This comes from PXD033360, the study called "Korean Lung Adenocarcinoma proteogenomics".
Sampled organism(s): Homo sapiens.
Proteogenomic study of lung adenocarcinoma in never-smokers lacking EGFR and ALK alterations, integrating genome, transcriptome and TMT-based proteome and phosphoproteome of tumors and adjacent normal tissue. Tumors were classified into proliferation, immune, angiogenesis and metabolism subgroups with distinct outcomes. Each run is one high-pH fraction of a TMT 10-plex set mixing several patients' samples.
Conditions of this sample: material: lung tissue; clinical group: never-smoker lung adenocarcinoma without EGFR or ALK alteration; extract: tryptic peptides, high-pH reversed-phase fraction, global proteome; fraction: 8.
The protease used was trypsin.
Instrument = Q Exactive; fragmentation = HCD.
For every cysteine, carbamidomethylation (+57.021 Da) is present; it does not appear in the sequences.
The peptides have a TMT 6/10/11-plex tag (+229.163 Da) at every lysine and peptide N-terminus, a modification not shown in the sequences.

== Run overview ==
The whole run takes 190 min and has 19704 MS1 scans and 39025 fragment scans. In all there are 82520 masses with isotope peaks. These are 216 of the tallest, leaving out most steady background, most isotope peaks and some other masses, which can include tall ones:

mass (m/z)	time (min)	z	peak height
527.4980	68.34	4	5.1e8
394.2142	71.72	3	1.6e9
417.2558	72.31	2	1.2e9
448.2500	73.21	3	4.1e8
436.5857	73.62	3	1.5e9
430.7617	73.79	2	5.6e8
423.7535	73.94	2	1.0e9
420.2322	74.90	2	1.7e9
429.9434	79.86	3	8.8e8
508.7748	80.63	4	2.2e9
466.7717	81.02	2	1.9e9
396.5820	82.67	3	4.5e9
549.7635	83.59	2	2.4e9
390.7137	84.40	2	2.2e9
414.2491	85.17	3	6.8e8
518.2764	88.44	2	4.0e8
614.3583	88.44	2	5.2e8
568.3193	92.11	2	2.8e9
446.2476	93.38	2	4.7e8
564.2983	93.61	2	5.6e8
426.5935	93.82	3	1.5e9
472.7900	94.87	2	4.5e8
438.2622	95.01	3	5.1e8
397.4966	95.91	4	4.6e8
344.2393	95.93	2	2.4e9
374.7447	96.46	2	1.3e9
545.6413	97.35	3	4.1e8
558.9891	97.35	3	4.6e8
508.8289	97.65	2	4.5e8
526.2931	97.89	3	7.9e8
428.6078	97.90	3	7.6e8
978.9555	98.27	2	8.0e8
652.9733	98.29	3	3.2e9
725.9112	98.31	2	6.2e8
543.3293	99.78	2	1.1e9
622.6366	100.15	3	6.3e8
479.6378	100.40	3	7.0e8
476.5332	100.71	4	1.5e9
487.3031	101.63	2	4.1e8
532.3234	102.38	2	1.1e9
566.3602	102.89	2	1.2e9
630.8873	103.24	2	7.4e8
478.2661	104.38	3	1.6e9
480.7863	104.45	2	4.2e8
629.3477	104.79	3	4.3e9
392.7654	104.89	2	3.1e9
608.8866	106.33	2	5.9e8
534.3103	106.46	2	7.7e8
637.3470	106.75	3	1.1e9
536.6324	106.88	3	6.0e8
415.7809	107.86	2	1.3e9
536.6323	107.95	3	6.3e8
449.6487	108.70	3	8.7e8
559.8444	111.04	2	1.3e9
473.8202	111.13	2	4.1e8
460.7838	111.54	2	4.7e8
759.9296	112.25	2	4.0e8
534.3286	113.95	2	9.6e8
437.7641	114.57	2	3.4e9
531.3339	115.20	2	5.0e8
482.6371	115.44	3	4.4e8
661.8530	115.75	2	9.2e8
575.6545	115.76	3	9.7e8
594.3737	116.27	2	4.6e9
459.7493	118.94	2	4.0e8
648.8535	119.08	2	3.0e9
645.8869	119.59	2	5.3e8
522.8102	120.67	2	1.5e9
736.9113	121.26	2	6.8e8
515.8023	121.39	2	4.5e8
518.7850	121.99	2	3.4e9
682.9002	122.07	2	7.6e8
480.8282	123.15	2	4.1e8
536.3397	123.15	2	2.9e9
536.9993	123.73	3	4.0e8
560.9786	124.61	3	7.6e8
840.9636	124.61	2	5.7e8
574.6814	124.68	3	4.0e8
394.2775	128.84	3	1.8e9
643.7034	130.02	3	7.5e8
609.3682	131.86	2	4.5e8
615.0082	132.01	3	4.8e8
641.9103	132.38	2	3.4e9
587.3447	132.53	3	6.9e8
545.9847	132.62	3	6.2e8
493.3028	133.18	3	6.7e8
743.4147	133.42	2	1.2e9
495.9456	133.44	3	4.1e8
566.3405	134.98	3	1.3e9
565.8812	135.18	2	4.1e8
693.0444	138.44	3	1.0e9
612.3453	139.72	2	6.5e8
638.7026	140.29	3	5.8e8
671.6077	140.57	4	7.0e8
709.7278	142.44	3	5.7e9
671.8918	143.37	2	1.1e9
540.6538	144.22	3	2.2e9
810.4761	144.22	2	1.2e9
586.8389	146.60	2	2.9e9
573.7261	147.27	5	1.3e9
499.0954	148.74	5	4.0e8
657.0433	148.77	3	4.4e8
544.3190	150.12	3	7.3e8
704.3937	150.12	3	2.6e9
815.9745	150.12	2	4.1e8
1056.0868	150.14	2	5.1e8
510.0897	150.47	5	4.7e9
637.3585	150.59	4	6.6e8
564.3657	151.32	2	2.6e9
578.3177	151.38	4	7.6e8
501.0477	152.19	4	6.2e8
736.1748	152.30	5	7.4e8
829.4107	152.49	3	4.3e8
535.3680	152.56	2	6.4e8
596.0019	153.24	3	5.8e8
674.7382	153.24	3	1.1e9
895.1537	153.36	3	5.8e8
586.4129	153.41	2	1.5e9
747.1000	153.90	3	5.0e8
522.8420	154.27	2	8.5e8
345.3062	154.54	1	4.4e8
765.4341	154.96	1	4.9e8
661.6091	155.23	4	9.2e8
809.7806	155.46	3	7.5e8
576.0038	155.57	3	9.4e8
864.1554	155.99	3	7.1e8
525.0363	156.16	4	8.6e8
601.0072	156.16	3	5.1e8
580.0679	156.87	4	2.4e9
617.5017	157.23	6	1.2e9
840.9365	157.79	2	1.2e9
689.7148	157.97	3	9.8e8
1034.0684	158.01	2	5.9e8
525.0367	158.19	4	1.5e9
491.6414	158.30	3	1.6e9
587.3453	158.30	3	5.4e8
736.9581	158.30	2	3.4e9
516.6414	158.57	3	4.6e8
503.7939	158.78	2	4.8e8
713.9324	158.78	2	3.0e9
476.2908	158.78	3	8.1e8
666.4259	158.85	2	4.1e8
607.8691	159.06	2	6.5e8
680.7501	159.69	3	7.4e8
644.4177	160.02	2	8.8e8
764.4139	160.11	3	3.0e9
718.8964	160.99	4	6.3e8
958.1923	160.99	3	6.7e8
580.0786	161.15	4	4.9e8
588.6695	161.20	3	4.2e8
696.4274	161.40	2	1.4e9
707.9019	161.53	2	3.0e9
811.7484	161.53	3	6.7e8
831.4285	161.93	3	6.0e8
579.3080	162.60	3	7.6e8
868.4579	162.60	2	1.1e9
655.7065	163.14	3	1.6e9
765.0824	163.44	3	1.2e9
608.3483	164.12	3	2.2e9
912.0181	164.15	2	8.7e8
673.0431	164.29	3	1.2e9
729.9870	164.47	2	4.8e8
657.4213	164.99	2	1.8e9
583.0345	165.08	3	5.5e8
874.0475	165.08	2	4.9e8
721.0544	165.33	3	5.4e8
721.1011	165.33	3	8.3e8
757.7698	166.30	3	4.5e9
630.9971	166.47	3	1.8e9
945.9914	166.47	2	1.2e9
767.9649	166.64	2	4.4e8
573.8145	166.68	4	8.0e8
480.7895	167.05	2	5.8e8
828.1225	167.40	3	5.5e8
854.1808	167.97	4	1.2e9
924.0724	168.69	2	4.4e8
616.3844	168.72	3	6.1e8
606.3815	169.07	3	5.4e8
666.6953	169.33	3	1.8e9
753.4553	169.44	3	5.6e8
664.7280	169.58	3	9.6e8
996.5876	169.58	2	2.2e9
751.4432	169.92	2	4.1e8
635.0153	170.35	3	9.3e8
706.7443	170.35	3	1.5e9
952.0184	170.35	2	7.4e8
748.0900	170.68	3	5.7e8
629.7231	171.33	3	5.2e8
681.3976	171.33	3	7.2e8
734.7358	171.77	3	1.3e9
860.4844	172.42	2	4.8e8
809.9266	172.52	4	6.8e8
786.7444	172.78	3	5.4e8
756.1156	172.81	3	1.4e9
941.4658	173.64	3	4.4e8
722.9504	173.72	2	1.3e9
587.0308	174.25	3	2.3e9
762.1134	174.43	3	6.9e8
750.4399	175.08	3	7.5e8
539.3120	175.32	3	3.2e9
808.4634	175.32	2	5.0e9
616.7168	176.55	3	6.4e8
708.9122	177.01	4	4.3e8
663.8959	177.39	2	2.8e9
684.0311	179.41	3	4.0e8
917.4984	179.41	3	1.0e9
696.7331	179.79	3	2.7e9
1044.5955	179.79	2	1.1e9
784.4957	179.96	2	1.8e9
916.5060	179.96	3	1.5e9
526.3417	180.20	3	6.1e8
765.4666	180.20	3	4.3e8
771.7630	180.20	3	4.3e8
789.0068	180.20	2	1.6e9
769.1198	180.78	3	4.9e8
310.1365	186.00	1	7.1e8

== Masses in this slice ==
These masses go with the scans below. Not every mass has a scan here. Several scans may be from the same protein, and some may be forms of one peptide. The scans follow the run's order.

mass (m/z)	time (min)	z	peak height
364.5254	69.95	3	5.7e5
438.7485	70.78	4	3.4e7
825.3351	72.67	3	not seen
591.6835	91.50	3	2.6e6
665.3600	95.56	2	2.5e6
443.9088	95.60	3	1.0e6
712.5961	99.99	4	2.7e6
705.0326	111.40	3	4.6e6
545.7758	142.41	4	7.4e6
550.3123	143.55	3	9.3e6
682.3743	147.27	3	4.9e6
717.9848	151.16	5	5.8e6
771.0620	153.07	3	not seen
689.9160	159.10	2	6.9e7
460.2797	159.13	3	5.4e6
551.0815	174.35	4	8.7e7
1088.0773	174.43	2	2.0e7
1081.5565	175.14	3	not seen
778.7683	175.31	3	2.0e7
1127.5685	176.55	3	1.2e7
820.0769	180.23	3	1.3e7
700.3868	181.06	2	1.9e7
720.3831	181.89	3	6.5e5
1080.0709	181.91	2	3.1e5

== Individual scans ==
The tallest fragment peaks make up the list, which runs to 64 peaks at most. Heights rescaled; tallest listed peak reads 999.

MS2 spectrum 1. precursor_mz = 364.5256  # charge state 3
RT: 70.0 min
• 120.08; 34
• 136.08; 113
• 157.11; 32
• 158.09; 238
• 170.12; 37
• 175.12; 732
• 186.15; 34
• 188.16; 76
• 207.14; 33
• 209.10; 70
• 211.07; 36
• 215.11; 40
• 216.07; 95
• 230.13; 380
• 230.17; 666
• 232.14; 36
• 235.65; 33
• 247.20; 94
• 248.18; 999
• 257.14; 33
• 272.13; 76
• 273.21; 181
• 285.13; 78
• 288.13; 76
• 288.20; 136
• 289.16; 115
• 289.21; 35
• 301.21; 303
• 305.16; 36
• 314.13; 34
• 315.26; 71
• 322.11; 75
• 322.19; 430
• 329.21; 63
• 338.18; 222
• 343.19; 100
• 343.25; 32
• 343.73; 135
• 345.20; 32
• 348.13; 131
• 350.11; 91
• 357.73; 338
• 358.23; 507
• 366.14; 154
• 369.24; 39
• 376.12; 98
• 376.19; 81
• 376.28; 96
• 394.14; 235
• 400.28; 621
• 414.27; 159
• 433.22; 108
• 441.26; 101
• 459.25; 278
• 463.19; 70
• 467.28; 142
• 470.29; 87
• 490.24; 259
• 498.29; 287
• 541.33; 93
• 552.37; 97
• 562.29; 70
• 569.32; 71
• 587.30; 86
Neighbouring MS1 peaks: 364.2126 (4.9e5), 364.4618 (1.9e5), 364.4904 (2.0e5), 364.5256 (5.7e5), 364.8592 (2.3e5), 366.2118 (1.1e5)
Candidate: AGM[+15.9949]GAHFR
Certainty: near certain, 99%
Not ruled out: none close
Protein: rRNA methyltransferase 3, mitochondrial (MRM3, Q9HC36)
Assignments: y1 175.12, intact tag 230.17, b2 358.23, y2 322.19, y3^2+ 230.13, b1 301.21, b4-64 498.29, y3 459.25, y1-17 158.09, a1 273.21, b3-64 441.26, p-64^3+ 343.19, y5 587.30, b5-64 569.32, b4 562.29, y2-17 305.16, Imm-F 120.08, y1-18 157.11

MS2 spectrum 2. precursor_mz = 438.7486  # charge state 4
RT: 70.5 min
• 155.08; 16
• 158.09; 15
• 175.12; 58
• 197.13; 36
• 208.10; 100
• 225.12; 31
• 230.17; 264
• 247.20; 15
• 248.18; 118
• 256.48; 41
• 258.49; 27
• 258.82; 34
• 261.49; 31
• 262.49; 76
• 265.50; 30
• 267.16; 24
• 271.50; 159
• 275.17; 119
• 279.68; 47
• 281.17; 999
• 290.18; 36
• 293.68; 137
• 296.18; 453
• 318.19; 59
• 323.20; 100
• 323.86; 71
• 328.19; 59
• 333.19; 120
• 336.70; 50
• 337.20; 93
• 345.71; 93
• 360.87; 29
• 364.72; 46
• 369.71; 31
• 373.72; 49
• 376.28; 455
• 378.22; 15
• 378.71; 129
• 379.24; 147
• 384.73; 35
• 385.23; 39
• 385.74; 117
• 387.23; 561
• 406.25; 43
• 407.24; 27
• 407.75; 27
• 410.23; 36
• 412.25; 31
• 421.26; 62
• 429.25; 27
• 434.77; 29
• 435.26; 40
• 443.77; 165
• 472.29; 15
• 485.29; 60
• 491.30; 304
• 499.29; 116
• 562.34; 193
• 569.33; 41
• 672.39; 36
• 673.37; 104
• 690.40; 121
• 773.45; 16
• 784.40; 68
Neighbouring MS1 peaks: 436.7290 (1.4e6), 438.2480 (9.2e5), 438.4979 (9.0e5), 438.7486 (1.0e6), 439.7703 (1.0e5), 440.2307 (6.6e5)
Candidate: RAESM[+15.9949]LQQADK isolated at M+1
Certainty: very likely, 90%
Not ruled out: none close
Protein: Plastin-3 (PLS3, P13797)
Assignments: y1 376.28, y2 491.30, intact tag 230.17, y3 562.34, b3^2+ 293.68, y4 690.40, b4^2+ 337.20, b4-18^2+ 328.19, y4-18^2+ 336.70, b3-17 569.33, y4-18 672.39

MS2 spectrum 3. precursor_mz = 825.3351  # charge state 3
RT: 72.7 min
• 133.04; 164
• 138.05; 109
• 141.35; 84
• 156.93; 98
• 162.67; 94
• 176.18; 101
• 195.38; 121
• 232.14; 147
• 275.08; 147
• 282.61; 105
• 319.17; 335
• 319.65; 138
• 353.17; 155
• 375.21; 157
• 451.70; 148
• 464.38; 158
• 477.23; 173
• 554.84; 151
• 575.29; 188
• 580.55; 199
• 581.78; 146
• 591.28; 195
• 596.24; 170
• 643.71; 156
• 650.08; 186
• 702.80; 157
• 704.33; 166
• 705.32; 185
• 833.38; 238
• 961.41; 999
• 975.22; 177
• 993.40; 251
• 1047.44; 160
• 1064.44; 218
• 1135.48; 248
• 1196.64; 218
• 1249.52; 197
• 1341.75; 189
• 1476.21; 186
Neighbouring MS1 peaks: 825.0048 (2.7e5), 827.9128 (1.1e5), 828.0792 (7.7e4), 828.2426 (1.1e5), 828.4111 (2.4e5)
Candidate: SCNNQCACNSSPCEQQSGR isolated at M+1
Certainty: near certain, 99%
Not ruled out: none close
Protein: Scavenger receptor class F member 2 (SCARF2, Q96GP6)
Assignments: y8 961.41, y3 319.17, b6 993.40, y10 1135.48, b5 833.38, b7 1064.44, y11 1249.52, b3 591.28, y5 575.29, b4 705.32, b2 477.23, y6 704.33, Imm-C(cam) 133.04, y2 232.14, internal CN 275.08

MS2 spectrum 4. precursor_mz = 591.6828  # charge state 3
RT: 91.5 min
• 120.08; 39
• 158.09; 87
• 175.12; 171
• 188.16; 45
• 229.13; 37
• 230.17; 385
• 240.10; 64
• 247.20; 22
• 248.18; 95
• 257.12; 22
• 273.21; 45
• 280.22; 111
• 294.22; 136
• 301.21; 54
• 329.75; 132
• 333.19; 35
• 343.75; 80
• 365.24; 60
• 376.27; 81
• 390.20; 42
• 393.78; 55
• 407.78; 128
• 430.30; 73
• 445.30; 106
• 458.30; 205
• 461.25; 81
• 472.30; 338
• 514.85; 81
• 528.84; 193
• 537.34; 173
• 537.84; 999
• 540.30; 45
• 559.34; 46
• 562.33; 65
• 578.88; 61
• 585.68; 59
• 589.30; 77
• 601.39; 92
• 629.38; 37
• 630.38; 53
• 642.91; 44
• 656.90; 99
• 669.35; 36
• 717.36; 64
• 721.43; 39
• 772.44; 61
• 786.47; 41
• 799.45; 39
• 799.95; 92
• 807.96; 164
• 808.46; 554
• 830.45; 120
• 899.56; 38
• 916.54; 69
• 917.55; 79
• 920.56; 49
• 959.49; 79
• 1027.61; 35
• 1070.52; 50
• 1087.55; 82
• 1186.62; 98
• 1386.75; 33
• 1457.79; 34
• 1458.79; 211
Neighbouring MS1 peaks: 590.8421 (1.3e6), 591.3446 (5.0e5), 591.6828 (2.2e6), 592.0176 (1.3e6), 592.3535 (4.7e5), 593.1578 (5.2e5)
Candidate: KQVELQEERR
Certainty: very likely, 85%
Not ruled out: KVQELQEERR - long shot, 10%
Protein: Kinesin-like protein KIFC1 (KIFC1, Q9BW19)
Assignments, assuming the first: intact tag 230.17, b4^2+ 472.30, b5^2+ 528.84, y1 175.12, b1^2+ 294.22, b3^2+ 407.78, y6 830.45, y9 1186.62, y1-17 158.09, y7 959.49, y4 589.30, y5 717.36, p-18^3+ 585.68

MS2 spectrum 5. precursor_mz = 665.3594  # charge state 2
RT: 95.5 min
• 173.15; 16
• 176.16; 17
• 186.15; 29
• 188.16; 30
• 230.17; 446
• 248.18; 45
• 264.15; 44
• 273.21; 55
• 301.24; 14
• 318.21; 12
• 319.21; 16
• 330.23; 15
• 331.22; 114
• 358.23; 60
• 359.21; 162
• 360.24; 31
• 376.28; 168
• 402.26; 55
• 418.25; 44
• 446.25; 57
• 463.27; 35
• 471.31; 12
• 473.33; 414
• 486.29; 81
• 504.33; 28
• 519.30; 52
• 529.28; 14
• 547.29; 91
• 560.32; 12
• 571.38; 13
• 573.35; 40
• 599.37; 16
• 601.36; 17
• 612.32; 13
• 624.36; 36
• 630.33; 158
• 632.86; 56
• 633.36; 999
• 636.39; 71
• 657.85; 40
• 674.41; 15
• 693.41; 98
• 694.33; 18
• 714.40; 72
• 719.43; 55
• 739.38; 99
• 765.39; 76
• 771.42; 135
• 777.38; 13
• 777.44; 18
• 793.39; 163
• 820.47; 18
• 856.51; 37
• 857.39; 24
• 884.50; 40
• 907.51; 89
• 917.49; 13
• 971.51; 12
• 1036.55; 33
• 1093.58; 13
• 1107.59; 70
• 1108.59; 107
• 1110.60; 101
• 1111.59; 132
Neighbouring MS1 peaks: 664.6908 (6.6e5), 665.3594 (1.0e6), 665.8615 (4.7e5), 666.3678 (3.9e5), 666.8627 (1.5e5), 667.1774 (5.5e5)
Candidate: ESTM[+15.9949]YPK
Certainty: near certain, 99%
Not ruled out: none close
Protein: Protein RCC2 (RCC2, Q9P258)
Assignments: p-64^2+ 633.36, intact tag 230.17, y2 473.33, y1 376.28, b5-64 793.39, b1 359.21, b4-64 630.33, a1 331.22, b3 547.29, y6-64 907.51, y3 636.39, b2 446.25, y4-64 719.43, a3 519.30, a2 418.25, b5 857.39, b4 694.33, y5-64 820.47, b3-18 529.28, y6 971.51

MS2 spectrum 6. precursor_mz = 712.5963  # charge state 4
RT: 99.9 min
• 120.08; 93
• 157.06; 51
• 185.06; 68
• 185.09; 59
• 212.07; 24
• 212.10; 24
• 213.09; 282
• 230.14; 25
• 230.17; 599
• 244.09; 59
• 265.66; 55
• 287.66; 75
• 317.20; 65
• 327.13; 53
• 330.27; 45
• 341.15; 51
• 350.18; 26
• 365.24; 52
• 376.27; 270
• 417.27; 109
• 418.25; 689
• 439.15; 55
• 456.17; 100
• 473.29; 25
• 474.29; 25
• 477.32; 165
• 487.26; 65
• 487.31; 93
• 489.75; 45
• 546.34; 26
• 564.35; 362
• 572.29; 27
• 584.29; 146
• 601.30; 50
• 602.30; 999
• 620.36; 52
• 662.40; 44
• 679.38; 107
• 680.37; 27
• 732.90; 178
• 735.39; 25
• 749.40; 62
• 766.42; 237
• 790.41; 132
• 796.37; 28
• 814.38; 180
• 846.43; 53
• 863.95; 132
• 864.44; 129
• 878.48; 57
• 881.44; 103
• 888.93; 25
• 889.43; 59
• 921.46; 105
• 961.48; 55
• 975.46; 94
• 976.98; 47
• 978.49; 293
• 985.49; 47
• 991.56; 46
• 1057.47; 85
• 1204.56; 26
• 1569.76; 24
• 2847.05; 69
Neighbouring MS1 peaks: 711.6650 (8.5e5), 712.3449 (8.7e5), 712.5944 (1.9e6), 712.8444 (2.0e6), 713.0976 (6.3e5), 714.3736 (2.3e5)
Candidate: SM[+15.9949]SDPDQDFDKEPDSDSTK
Certainty: very likely, 90%
Not ruled out: none close
Protein: Serine/threonine-protein kinase MRCK beta (CDC42BPB, Q9Y5S2)
Assignments: b4-64 602.30, intact tag 230.17, y3 564.35, y7 978.49, y1 376.27, y5 766.42, b6-64 814.38, y9^2+ 732.90, y2 477.32, y10^2+ 790.41, y11^2+ 863.95, y4 679.38, y12^2+ 921.46, y6 881.44, internal DPDQ 456.17, Imm-F 120.08, b8-64 1057.47, b1 317.20, internal FDKE 749.40, internal FDK 620.36, internal PDQ 341.15, y13-17^2+ 976.98, y13^2+ 985.49, y7^2+ 489.75, y3-18 546.34, internal DFDK 735.39

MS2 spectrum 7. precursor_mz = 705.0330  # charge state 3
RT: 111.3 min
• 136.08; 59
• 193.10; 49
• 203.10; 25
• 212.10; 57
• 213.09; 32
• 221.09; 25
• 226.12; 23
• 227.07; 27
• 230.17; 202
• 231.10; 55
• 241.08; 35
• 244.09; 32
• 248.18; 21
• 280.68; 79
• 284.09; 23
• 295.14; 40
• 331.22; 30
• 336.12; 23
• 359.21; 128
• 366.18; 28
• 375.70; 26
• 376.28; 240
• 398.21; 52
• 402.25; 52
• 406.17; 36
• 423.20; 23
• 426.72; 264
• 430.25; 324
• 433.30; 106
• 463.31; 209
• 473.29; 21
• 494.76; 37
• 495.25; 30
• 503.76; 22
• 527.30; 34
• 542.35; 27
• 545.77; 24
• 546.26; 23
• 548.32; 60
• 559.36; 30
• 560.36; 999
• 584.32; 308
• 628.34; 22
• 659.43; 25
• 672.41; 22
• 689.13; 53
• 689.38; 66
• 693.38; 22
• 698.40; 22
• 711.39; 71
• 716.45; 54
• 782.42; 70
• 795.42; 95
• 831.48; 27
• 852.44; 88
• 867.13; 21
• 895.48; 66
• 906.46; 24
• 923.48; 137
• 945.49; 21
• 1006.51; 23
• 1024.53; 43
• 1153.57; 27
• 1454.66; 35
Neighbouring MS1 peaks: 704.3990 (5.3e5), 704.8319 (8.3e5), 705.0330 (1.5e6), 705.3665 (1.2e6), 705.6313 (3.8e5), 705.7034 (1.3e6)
Candidate: EAPGPNGATEEDGVPSK
Certainty: near certain, 99%
Not ruled out: none close
Protein: Choline-phosphate cytidylyltransferase A (PCYT1A, P49585)
Assignments: y3 560.36, b2 430.25, b4 584.32, y1 376.28, y2 463.31, intact tag 230.17, b8 923.48, b1 359.21, b6 795.42, b7 852.44, y3^2+ 280.68, a8 895.48, internal PN 212.10, internal TE 231.10, y5 716.45, a2 402.25, b9 1024.53, b13 1454.66, b3 527.30, internal TE-18 213.09, a1 331.22, internal PGPN 366.18, b10 1153.57, y6 831.48, y3-18 542.35, internal TE-28 203.10, y4 659.43, b8-17 906.46, internal PGPNG 423.20, b9-18 1006.51, internal APG 226.12

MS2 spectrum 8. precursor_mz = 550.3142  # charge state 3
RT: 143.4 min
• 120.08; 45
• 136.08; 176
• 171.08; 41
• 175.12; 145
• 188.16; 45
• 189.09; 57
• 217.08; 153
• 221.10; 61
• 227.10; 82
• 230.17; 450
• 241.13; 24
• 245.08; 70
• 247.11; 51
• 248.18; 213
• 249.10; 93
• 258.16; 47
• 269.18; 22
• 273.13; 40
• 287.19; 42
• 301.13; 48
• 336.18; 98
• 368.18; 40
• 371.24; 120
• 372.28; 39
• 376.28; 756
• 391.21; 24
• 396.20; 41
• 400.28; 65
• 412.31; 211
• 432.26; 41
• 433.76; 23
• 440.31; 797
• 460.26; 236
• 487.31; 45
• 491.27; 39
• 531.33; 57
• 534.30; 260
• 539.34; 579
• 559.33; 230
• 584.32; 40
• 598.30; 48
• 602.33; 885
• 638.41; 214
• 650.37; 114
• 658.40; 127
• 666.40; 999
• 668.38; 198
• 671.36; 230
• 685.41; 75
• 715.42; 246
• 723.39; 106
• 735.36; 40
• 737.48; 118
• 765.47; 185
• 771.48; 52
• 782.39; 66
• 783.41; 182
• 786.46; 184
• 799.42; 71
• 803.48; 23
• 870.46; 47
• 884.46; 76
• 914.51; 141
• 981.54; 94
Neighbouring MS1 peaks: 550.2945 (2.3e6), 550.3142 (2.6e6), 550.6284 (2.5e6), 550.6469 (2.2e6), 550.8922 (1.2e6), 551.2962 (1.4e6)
Candidate: PLPEVTDEYK
Certainty: very likely, 90%
Not ruled out: none close
Protein: Lupus La protein (SSB, P05455)
Assignments: b4 666.40, b2 440.31, y1 376.28, y2 539.34, intact tag 230.17, a4 638.41, a2 412.31, y3 668.38, b5 765.47, y4 783.41, Imm-Y 136.08, internal TD 217.08, a5 737.48, y3-18 650.37, b7 981.54, internal PE 227.10, y5 884.46, internal DE 245.08, internal TD-28 189.09

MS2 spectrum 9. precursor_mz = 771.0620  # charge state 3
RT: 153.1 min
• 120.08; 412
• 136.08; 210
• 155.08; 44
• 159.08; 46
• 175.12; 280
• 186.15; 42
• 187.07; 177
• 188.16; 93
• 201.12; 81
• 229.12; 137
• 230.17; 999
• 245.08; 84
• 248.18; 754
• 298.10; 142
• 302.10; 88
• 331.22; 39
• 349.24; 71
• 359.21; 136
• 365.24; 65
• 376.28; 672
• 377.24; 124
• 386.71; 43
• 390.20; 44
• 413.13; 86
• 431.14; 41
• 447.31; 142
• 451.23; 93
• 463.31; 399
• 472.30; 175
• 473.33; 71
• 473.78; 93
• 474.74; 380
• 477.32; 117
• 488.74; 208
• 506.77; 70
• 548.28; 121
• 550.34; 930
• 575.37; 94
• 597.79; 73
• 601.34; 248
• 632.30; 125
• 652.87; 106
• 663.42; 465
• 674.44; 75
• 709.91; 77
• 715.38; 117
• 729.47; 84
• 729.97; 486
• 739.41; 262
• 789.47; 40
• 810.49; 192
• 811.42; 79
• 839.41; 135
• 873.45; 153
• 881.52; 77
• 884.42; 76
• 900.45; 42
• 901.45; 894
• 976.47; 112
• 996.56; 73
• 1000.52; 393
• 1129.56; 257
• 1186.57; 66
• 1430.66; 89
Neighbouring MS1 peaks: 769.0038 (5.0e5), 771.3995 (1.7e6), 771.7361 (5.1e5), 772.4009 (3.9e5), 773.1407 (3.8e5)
Candidate: ELENGEVEGEDAFLSSK
Certainty: near certain, 99%
Not ruled out: none close
Protein: Leucine zipper protein 1 (LUZP1, Q86V48)
Assignments: intact tag 230.17, y3 550.34, b6 901.45, y1 376.28, y4 663.42, Imm-F 120.08, y2 463.31, b7 1000.52, b8 1129.56, b3 601.34, y5 810.49, internal GE 187.07, b2 472.30, a6 873.45, internal EV 229.12, b1 359.21, b4 715.38, b11 1430.66, internal GED 302.10, internal ED 245.08, internal LS 201.12, y6 881.52, b6-17 884.42, y7 996.56, b9 1186.57, internal GE-28 159.08, internal EGED 431.14, a1 331.22

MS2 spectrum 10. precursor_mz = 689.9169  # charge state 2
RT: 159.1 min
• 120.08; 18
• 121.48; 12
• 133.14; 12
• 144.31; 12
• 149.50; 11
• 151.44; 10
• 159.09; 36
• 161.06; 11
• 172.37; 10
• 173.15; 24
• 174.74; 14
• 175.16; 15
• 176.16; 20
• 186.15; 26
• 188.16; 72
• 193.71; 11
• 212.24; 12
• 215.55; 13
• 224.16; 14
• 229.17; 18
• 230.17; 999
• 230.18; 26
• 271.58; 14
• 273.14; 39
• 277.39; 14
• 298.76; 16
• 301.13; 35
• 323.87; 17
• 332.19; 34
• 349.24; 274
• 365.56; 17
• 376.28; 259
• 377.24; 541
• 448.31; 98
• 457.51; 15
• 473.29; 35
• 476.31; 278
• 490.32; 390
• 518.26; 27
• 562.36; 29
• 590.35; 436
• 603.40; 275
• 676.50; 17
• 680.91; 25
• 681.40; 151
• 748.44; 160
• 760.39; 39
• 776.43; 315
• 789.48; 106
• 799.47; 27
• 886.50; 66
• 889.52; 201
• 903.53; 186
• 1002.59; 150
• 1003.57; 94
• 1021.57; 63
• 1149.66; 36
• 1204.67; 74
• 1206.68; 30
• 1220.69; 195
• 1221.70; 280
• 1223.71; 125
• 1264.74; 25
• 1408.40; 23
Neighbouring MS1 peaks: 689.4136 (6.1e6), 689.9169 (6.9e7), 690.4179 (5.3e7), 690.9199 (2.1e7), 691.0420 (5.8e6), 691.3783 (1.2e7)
Candidate: FVNWINK
Certainty: near certain, 99%
Not ruled out: none close
Protein: Plastin-3 (PLS3, P13797) (or a close relative)
Assignments: intact tag 230.17, b1 377.24, b3 590.35, y2 490.32, b4 776.43, b2 476.31, y3 603.40, a1 349.24, y1 376.28, b5 889.52, y5 903.53, a4 748.44, p-17^2+ 681.40, y6 1002.59, y4 789.48, a2 448.31, b6 1003.57, y5-17 886.50, internal NW-28 273.14, Imm-W 159.09, internal NW 301.13, y2-17 473.29, a3 562.36, p-18^2+ 680.91, Imm-F 120.08

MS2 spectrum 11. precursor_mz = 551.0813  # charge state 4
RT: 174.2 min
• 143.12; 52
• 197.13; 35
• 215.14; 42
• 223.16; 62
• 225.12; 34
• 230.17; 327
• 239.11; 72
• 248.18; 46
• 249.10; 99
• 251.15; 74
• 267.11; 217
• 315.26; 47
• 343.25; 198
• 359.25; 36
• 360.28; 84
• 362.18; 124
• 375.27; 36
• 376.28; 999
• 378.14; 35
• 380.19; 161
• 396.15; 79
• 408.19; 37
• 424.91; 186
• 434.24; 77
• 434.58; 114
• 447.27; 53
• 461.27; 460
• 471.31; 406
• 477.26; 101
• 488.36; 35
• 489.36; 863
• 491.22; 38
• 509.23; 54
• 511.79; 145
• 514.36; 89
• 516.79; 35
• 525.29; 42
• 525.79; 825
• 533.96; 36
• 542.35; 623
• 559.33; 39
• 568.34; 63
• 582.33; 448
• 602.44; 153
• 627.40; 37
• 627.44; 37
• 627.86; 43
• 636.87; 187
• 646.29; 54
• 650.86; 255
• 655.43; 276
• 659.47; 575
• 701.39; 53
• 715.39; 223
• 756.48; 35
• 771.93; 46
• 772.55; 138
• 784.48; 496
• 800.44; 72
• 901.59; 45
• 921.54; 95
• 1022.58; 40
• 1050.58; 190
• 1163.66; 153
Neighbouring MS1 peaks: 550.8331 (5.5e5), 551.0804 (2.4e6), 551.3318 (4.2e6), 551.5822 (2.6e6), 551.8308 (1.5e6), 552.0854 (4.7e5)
Candidate: LQAIEHELHELGLLK
Certainty: near certain, 99%
Not ruled out: none close
Protein: Glutaminyl-peptide cyclotransferase (QPCT, Q16769)
Assignments: y1 376.28, y2 489.36, b7^2+ 525.79, b3 542.35, y4 659.47, b5 784.48, b6^2+ 461.27, b8^2+ 582.33, b2 471.31, intact tag 230.17, b4 655.43, b9^2+ 650.86, b10^2+ 715.39, internal EH 267.11, b1 343.25, b7 1050.58, internal IEH 380.19, y3 602.44, b8 1163.66, y5 772.55, internal IEH-18 362.18, b9^3+ 13C 434.58, b10^3+ 477.26, internal EH-18 249.10, b6 921.54, a3 514.36, internal EHE 396.15, b9^3+ 434.24, internal LH 251.15, internal EH-28 239.11, b12^2+ 800.44, internal LH-28 223.16, internal IEHE 509.23, a1 315.26, b11^2+ 771.93, y6 901.59, a7 1022.58, a4 627.44, y1-17 359.25, b12^3+ 533.96, internal EHE-18 378.14, b7-18^2+ 516.79, a5 756.48

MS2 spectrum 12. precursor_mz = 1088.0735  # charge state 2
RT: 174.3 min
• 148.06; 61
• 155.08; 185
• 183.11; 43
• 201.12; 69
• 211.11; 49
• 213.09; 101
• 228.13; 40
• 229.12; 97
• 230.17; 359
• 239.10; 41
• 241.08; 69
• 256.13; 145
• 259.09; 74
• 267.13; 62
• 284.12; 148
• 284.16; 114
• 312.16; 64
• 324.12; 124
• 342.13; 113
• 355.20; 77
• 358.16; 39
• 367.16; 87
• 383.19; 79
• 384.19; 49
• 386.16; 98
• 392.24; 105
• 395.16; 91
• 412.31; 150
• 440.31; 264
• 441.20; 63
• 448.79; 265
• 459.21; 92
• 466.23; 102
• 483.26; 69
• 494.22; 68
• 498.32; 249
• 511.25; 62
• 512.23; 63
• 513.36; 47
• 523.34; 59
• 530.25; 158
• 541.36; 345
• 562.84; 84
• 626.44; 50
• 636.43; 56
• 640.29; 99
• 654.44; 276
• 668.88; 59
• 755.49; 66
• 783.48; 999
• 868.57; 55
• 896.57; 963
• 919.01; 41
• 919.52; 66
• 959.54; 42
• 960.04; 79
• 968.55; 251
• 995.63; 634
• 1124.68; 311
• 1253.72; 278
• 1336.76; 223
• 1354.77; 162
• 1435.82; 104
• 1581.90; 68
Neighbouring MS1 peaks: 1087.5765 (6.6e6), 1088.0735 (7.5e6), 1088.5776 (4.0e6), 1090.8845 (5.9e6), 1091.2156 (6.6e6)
Candidate: PLTLELVEETVQAM[+15.9949]EVE
Certainty: near certain, 99%
Not ruled out: none close
Protein: Proteasome subunit beta type-10 (PSMB10, P40306)
Assignments: b5 783.48, b6 896.57, b7 995.63, intact tag 230.17, b3 541.36, b8 1124.68, b9 1253.72, b4 654.44, b2 440.31, b10-18 1336.76, b10 1354.77, y5-64 530.25, a2 412.31, b11-18 1435.82, y2-18 229.12, y4-64 459.21, internal EE 259.09, internal TV 201.12, internal EE-18 241.08, b12 1581.90, a5 755.49, y1 148.06, b3-18 523.34, b4-18 636.43, a6 868.57, a4 626.44, a3 513.36, internal TV-18 183.11, internal VQ 228.13, y3-18 358.16

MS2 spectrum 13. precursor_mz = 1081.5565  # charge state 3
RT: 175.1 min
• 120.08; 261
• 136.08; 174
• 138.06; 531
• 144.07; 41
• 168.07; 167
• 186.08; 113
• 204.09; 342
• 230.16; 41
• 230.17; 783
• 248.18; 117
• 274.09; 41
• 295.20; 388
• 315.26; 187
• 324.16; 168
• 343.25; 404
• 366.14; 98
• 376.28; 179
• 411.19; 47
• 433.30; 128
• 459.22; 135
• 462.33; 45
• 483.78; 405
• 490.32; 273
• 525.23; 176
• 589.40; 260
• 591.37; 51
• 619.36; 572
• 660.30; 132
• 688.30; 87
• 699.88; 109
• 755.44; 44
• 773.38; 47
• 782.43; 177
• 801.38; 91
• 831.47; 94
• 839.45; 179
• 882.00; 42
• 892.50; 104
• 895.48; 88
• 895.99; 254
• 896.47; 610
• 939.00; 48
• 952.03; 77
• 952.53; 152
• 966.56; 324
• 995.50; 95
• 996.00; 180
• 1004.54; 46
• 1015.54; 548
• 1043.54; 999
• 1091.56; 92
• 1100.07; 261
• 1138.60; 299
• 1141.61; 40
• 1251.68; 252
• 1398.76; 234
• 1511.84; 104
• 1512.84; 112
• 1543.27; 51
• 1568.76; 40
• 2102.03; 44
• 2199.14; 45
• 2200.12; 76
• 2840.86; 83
Candidate: LFEYGGFPPESNYLFLGDYVDRGK isolated at M+1
Certainty: very likely, 85%
Not ruled out: none close
Protein: Serine/threonine-protein phosphatase PP1-alpha catalytic subunit (PPP1CA, P62136) (or a close relative)
Assignments: b7 1043.54, intact tag 230.17, b6 896.47, b3 619.36, a7 1015.54, y6^2+ 483.78, b1 343.25, y3^2+ 295.20, y6 966.56, y8 1138.60, b2 490.32, y17^2+ 1100.07, Imm-F 120.08, y3 589.40, y9 1251.68, y10 1398.76, a1 315.26, b5 839.45, y1 376.28, b4 782.43, internal PPESN 525.23, Imm-Y 136.08, internal PPE 324.16, y2 433.30, y11 13C 1512.84, y10^2+ 699.88, y11 1511.84, y17-17^2+ 1091.56, internal PPESNY 688.30, y17 13C 2200.12, a3 591.37, internal PPES 411.19, y17 2199.14, a2 462.33

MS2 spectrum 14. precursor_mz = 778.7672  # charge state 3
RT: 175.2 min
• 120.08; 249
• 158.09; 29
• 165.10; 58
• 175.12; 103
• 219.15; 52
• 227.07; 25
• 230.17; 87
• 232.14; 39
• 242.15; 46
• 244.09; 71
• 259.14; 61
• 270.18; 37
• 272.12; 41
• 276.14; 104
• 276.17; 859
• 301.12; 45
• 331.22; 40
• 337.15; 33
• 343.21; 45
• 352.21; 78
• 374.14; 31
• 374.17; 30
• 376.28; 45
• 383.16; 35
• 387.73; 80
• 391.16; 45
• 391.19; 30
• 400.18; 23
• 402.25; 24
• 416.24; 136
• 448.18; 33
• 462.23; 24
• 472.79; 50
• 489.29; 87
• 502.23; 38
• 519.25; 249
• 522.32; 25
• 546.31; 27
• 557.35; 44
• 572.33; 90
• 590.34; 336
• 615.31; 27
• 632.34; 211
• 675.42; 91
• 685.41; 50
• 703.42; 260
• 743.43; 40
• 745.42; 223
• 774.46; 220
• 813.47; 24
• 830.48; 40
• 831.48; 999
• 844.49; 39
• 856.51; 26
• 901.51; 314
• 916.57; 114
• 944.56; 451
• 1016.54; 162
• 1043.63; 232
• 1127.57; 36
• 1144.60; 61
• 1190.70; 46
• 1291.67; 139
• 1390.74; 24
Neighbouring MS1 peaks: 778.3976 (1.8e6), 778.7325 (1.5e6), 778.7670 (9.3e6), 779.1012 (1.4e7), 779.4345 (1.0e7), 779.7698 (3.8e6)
Candidate: TGTTIAGLVFQDGVILGADTR
Certainty: near certain, 99%
Not ruled out: none close
Protein: Proteasome subunit beta type-10 (PSMB10, P40306)
Assignments: b7 831.48, y2 276.17, b8 944.56, b4 590.34, y9 901.51, b5 703.42, Imm-F 120.08, y5 519.25, b9 1043.63, y7 745.42, b6 774.46, y6 632.34, y10 1016.54, y12 1291.67, a8 916.57, internal FQ 276.14, y1 175.12, a5 675.42, b4-18 572.33, b3 489.29, intact tag 230.17, internal QD 244.09, y2-17 259.14, y11 1144.60, b5-18 685.41, internal IAG 242.15, b10 1190.70, internal QDG 301.12, internal FQD 391.16, internal DGV 272.12, b1 331.22, y8 844.49, y5-17 502.23, internal GLV 270.18, y11-17 1127.57, internal FQDG 448.18, y3 391.19, y3-17 374.17, y1-17 158.09, y6-17 615.31, y4 462.23, b7-18 813.47, y13 1390.74, internal QDGV 400.18

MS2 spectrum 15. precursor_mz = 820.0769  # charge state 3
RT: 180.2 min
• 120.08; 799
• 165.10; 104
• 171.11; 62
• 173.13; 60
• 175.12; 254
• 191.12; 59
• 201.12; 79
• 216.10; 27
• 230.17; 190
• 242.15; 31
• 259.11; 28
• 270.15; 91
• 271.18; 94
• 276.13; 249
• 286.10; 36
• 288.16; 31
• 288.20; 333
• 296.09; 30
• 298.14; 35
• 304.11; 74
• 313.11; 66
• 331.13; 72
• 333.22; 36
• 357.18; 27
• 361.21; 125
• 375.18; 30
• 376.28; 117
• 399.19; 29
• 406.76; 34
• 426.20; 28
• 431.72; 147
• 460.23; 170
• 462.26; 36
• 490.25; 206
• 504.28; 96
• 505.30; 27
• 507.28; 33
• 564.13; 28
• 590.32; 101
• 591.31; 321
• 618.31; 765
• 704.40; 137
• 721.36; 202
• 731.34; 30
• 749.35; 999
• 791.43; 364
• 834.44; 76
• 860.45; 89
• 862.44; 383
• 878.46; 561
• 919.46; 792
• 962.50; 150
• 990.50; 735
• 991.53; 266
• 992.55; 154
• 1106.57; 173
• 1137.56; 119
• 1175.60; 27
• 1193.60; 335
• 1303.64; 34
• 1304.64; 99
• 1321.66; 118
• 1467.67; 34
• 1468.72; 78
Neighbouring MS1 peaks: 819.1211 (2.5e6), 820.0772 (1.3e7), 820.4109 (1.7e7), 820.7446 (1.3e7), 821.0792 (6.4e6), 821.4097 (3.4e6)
Candidate: MEQMLGAFQSDLSSISSEIR
Certainty: near certain, 99%
Not ruled out: none close
Protein: Vacuolar protein sorting-associated protein 52 homolog (VPS52, Q8N1B4)
Assignments: b4 749.35, Imm-F 120.08, b6 919.46, b3 618.31, b7 990.50, y8 878.46, b5 862.44, y7 791.43, y11 1193.60, y2 288.20, y5 591.31, y9 991.53, y1 175.12, internal FQ 276.13, b2 490.25, a4 721.36, intact tag 230.17, y10 1106.57, a7 962.50, y6 704.40, b1 361.21, b8 1137.56, y12 1321.66, a3 590.32, y12-17 1304.64, y4 504.28, y2-17 271.18, internal LSS-18 270.15, y8-18 860.45, internal LS 201.12, y13 1468.72, a5 834.44, internal SSE 304.11, internal QSD 331.13, internal QSD-18 313.11, internal LG 171.11, internal LS-28 173.13, internal SSE-18 286.10, a2 462.26, a1 333.22, y12-18 1303.64, b11 1467.67, internal LGA 242.15, internal LSS 288.16, b4-18 731.34, internal QS 216.10, y11-18 1175.60

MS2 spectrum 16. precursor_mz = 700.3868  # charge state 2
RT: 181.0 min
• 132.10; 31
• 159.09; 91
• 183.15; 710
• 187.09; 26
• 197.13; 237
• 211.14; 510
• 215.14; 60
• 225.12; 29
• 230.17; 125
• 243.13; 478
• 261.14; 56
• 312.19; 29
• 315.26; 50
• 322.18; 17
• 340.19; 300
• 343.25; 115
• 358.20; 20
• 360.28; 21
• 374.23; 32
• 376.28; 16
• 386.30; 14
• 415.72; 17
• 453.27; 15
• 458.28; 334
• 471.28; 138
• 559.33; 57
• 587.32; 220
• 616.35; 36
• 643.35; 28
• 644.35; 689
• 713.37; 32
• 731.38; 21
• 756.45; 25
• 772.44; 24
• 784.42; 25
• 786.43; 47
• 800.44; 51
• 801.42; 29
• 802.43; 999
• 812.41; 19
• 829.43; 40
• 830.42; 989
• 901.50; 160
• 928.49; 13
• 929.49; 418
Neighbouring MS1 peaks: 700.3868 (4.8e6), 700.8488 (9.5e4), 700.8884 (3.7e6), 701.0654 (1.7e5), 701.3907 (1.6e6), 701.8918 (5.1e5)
Candidate: LDEGWVPLEI
Certainty: near certain, 99%
Not ruled out: none close
Protein: Lupus La protein (SSB, P05455)
Assignments: a5 802.43, b5 830.42, internal PL-28 183.15, b4 644.35, internal PL 211.14, y2-18 243.13, b6 929.49, b2 458.28, internal PLE 340.19, internal VP 197.13, b3 587.32, a6 901.50, y4 471.28, intact tag 230.17, b1 343.25, Imm-W 159.09, a3 559.33, y2 261.14, a1 315.26, a4 616.35, y3 374.23, y1 132.10, b5-18 812.41, internal PLE-18 322.18, y4-18 453.27

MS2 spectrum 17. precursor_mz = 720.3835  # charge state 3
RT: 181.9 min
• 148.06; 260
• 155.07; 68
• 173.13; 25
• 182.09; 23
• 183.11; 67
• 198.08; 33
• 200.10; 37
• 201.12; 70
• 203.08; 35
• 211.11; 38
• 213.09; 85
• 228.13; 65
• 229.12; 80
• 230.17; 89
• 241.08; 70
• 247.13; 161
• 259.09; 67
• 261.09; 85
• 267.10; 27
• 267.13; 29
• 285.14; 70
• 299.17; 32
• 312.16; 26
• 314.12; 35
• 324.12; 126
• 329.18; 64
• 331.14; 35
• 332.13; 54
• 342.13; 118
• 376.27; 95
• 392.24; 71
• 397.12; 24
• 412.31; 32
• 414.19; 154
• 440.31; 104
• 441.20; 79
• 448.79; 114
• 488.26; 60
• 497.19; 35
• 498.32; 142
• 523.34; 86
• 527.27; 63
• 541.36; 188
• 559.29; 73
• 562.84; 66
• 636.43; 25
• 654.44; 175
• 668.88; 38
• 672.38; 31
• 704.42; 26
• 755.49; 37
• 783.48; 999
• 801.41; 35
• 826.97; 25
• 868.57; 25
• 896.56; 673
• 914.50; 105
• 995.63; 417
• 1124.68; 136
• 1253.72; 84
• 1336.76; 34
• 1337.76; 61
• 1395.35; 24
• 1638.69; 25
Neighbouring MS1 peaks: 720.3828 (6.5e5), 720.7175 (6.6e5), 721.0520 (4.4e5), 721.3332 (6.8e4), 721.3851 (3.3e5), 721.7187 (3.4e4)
Against scan 12, the neutral mass is about 16.00 Da lighter. Recurring here: scan 12's b3, b4, b5, b6, b7, b8, b9 and y1.
Candidate: PLTLELVEETVQAMEVE
Certainty: near certain, 99%
Not ruled out: none close
Protein: Proteasome subunit beta type-10 (PSMB10, P40306)
Assignments: b5 783.48, b6 896.56, b7 995.63, y1 148.06, b3 541.36, b4 654.44, y2 247.13, b8 1124.68, b2 440.31, intact tag 230.17, b3-18 523.34, internal ME 261.09, b9 1253.72, y2-18 229.12, internal EE-18 241.08, internal TV 201.12, internal EE 259.09, internal TV-18 183.11, internal VQ 228.13, internal TVQ 329.18, internal AME 332.13, a5 755.49, internal QA 200.10, internal AM 203.08, internal AME-18 314.12, internal QAM 331.14, b10-18 1336.76, internal VQA 299.17, a2 412.31, internal TV-28 173.13, a6 868.57, b4-18 636.43

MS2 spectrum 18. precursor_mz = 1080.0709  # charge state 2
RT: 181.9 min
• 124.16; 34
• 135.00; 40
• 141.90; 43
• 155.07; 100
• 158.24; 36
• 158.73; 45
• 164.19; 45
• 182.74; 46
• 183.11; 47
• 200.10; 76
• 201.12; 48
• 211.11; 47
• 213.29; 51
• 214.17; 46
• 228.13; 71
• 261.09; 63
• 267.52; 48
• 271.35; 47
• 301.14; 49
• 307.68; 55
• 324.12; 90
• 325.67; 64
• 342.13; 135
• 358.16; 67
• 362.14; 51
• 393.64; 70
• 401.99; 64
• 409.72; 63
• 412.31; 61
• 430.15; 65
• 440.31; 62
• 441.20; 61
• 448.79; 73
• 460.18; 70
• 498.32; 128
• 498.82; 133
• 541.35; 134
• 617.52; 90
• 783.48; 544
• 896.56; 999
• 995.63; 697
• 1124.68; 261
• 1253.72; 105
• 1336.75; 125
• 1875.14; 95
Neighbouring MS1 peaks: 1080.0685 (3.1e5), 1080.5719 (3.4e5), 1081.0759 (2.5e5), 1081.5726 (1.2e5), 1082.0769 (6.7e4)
The same neutral mass as scan 17, in a different charge state and at about the same time. The peaks in common include that scan's b2, b3, b5, b6, b7, b8 and b9.
Candidate: PLTLELVEETVQAMEVE
Certainty: very likely, 90%
Not ruled out: none close
Protein: Proteasome subunit beta type-10 (PSMB10, P40306)
Assignments: b6 896.56, b7 995.63, b5 783.48, b8 1124.68, b3 541.35, b10-18 1336.75, b9 1253.72, internal QA 200.10, internal VQ 228.13, internal QAME 460.18, y3-18 358.16, internal ME 261.09, b2 440.31, a2 412.31, internal TV 201.12, internal TV-18 183.11

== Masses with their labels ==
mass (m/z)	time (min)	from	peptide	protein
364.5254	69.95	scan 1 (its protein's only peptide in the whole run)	AGM[+15.9949]GAHFR	MRM3 (rests on one peptide)
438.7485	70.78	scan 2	RAESM[+15.9949]LQQADK isolated at M+1	PLS3
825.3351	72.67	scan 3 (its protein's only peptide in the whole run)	SCNNQCACNSSPCEQQSGR isolated at M+1	SCARF2 (rests on one peptide)
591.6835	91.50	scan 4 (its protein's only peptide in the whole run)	KQVELQEERR	KIFC1 (rests on one peptide)
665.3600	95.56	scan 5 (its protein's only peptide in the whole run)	ESTM[+15.9949]YPK	RCC2 (rests on one peptide)
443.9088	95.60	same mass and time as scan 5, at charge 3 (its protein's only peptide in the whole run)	ESTM[+15.9949]YPK	RCC2 (rests on one peptide)
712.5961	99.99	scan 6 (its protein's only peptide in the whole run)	SM[+15.9949]SDPDQDFDKEPDSDSTK	CDC42BPB (rests on one peptide)
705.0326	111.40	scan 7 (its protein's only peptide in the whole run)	EAPGPNGATEEDGVPSK	PCYT1A (rests on one peptide)
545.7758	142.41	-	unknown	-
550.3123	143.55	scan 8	PLPEVTDEYK	SSB
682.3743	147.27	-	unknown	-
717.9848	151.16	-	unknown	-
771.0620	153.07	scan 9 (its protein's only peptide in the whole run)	ELENGEVEGEDAFLSSK	LUZP1 (rests on one peptide)
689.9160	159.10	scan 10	FVNWINK	PLS3 (or a close relative)
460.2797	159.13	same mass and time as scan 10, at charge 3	FVNWINK	PLS3 (or a close relative)
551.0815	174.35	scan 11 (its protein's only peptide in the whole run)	LQAIEHELHELGLLK	QPCT (rests on one peptide)
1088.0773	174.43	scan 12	PLTLELVEETVQAM[+15.9949]EVE	PSMB10
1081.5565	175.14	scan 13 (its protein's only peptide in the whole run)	LFEYGGFPPESNYLFLGDYVDRGK isolated at M+1	PPP1CA (or a close relative) (rests on one peptide)
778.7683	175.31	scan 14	TGTTIAGLVFQDGVILGADTR	PSMB10
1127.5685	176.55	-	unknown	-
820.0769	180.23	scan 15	MEQMLGAFQSDLSSISSEIR	VPS52
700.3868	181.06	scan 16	LDEGWVPLEI	SSB
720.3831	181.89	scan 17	PLTLELVEETVQAMEVE	PSMB10
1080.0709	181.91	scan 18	PLTLELVEETVQAMEVE	PSMB10

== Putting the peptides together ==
- Scans 2 and 10: 2 peptides of Plastin-3 (PLS3, P13797). These scans cover residues 129-135 and 336-346 of its 630 residues. 1 of the peptides could also come from a close relative.
- Scans 8 and 16: 2 peptides of Lupus La protein (SSB, P05455). These scans cover residues 42-51 and 96-105 of its 408 residues.
- Scans 12, 14, 17 and 18: 2 peptides of Proteasome subunit beta type-10 (PSMB10, P40306). These scans cover residues 38-58 and 257-273 of its 273 residues.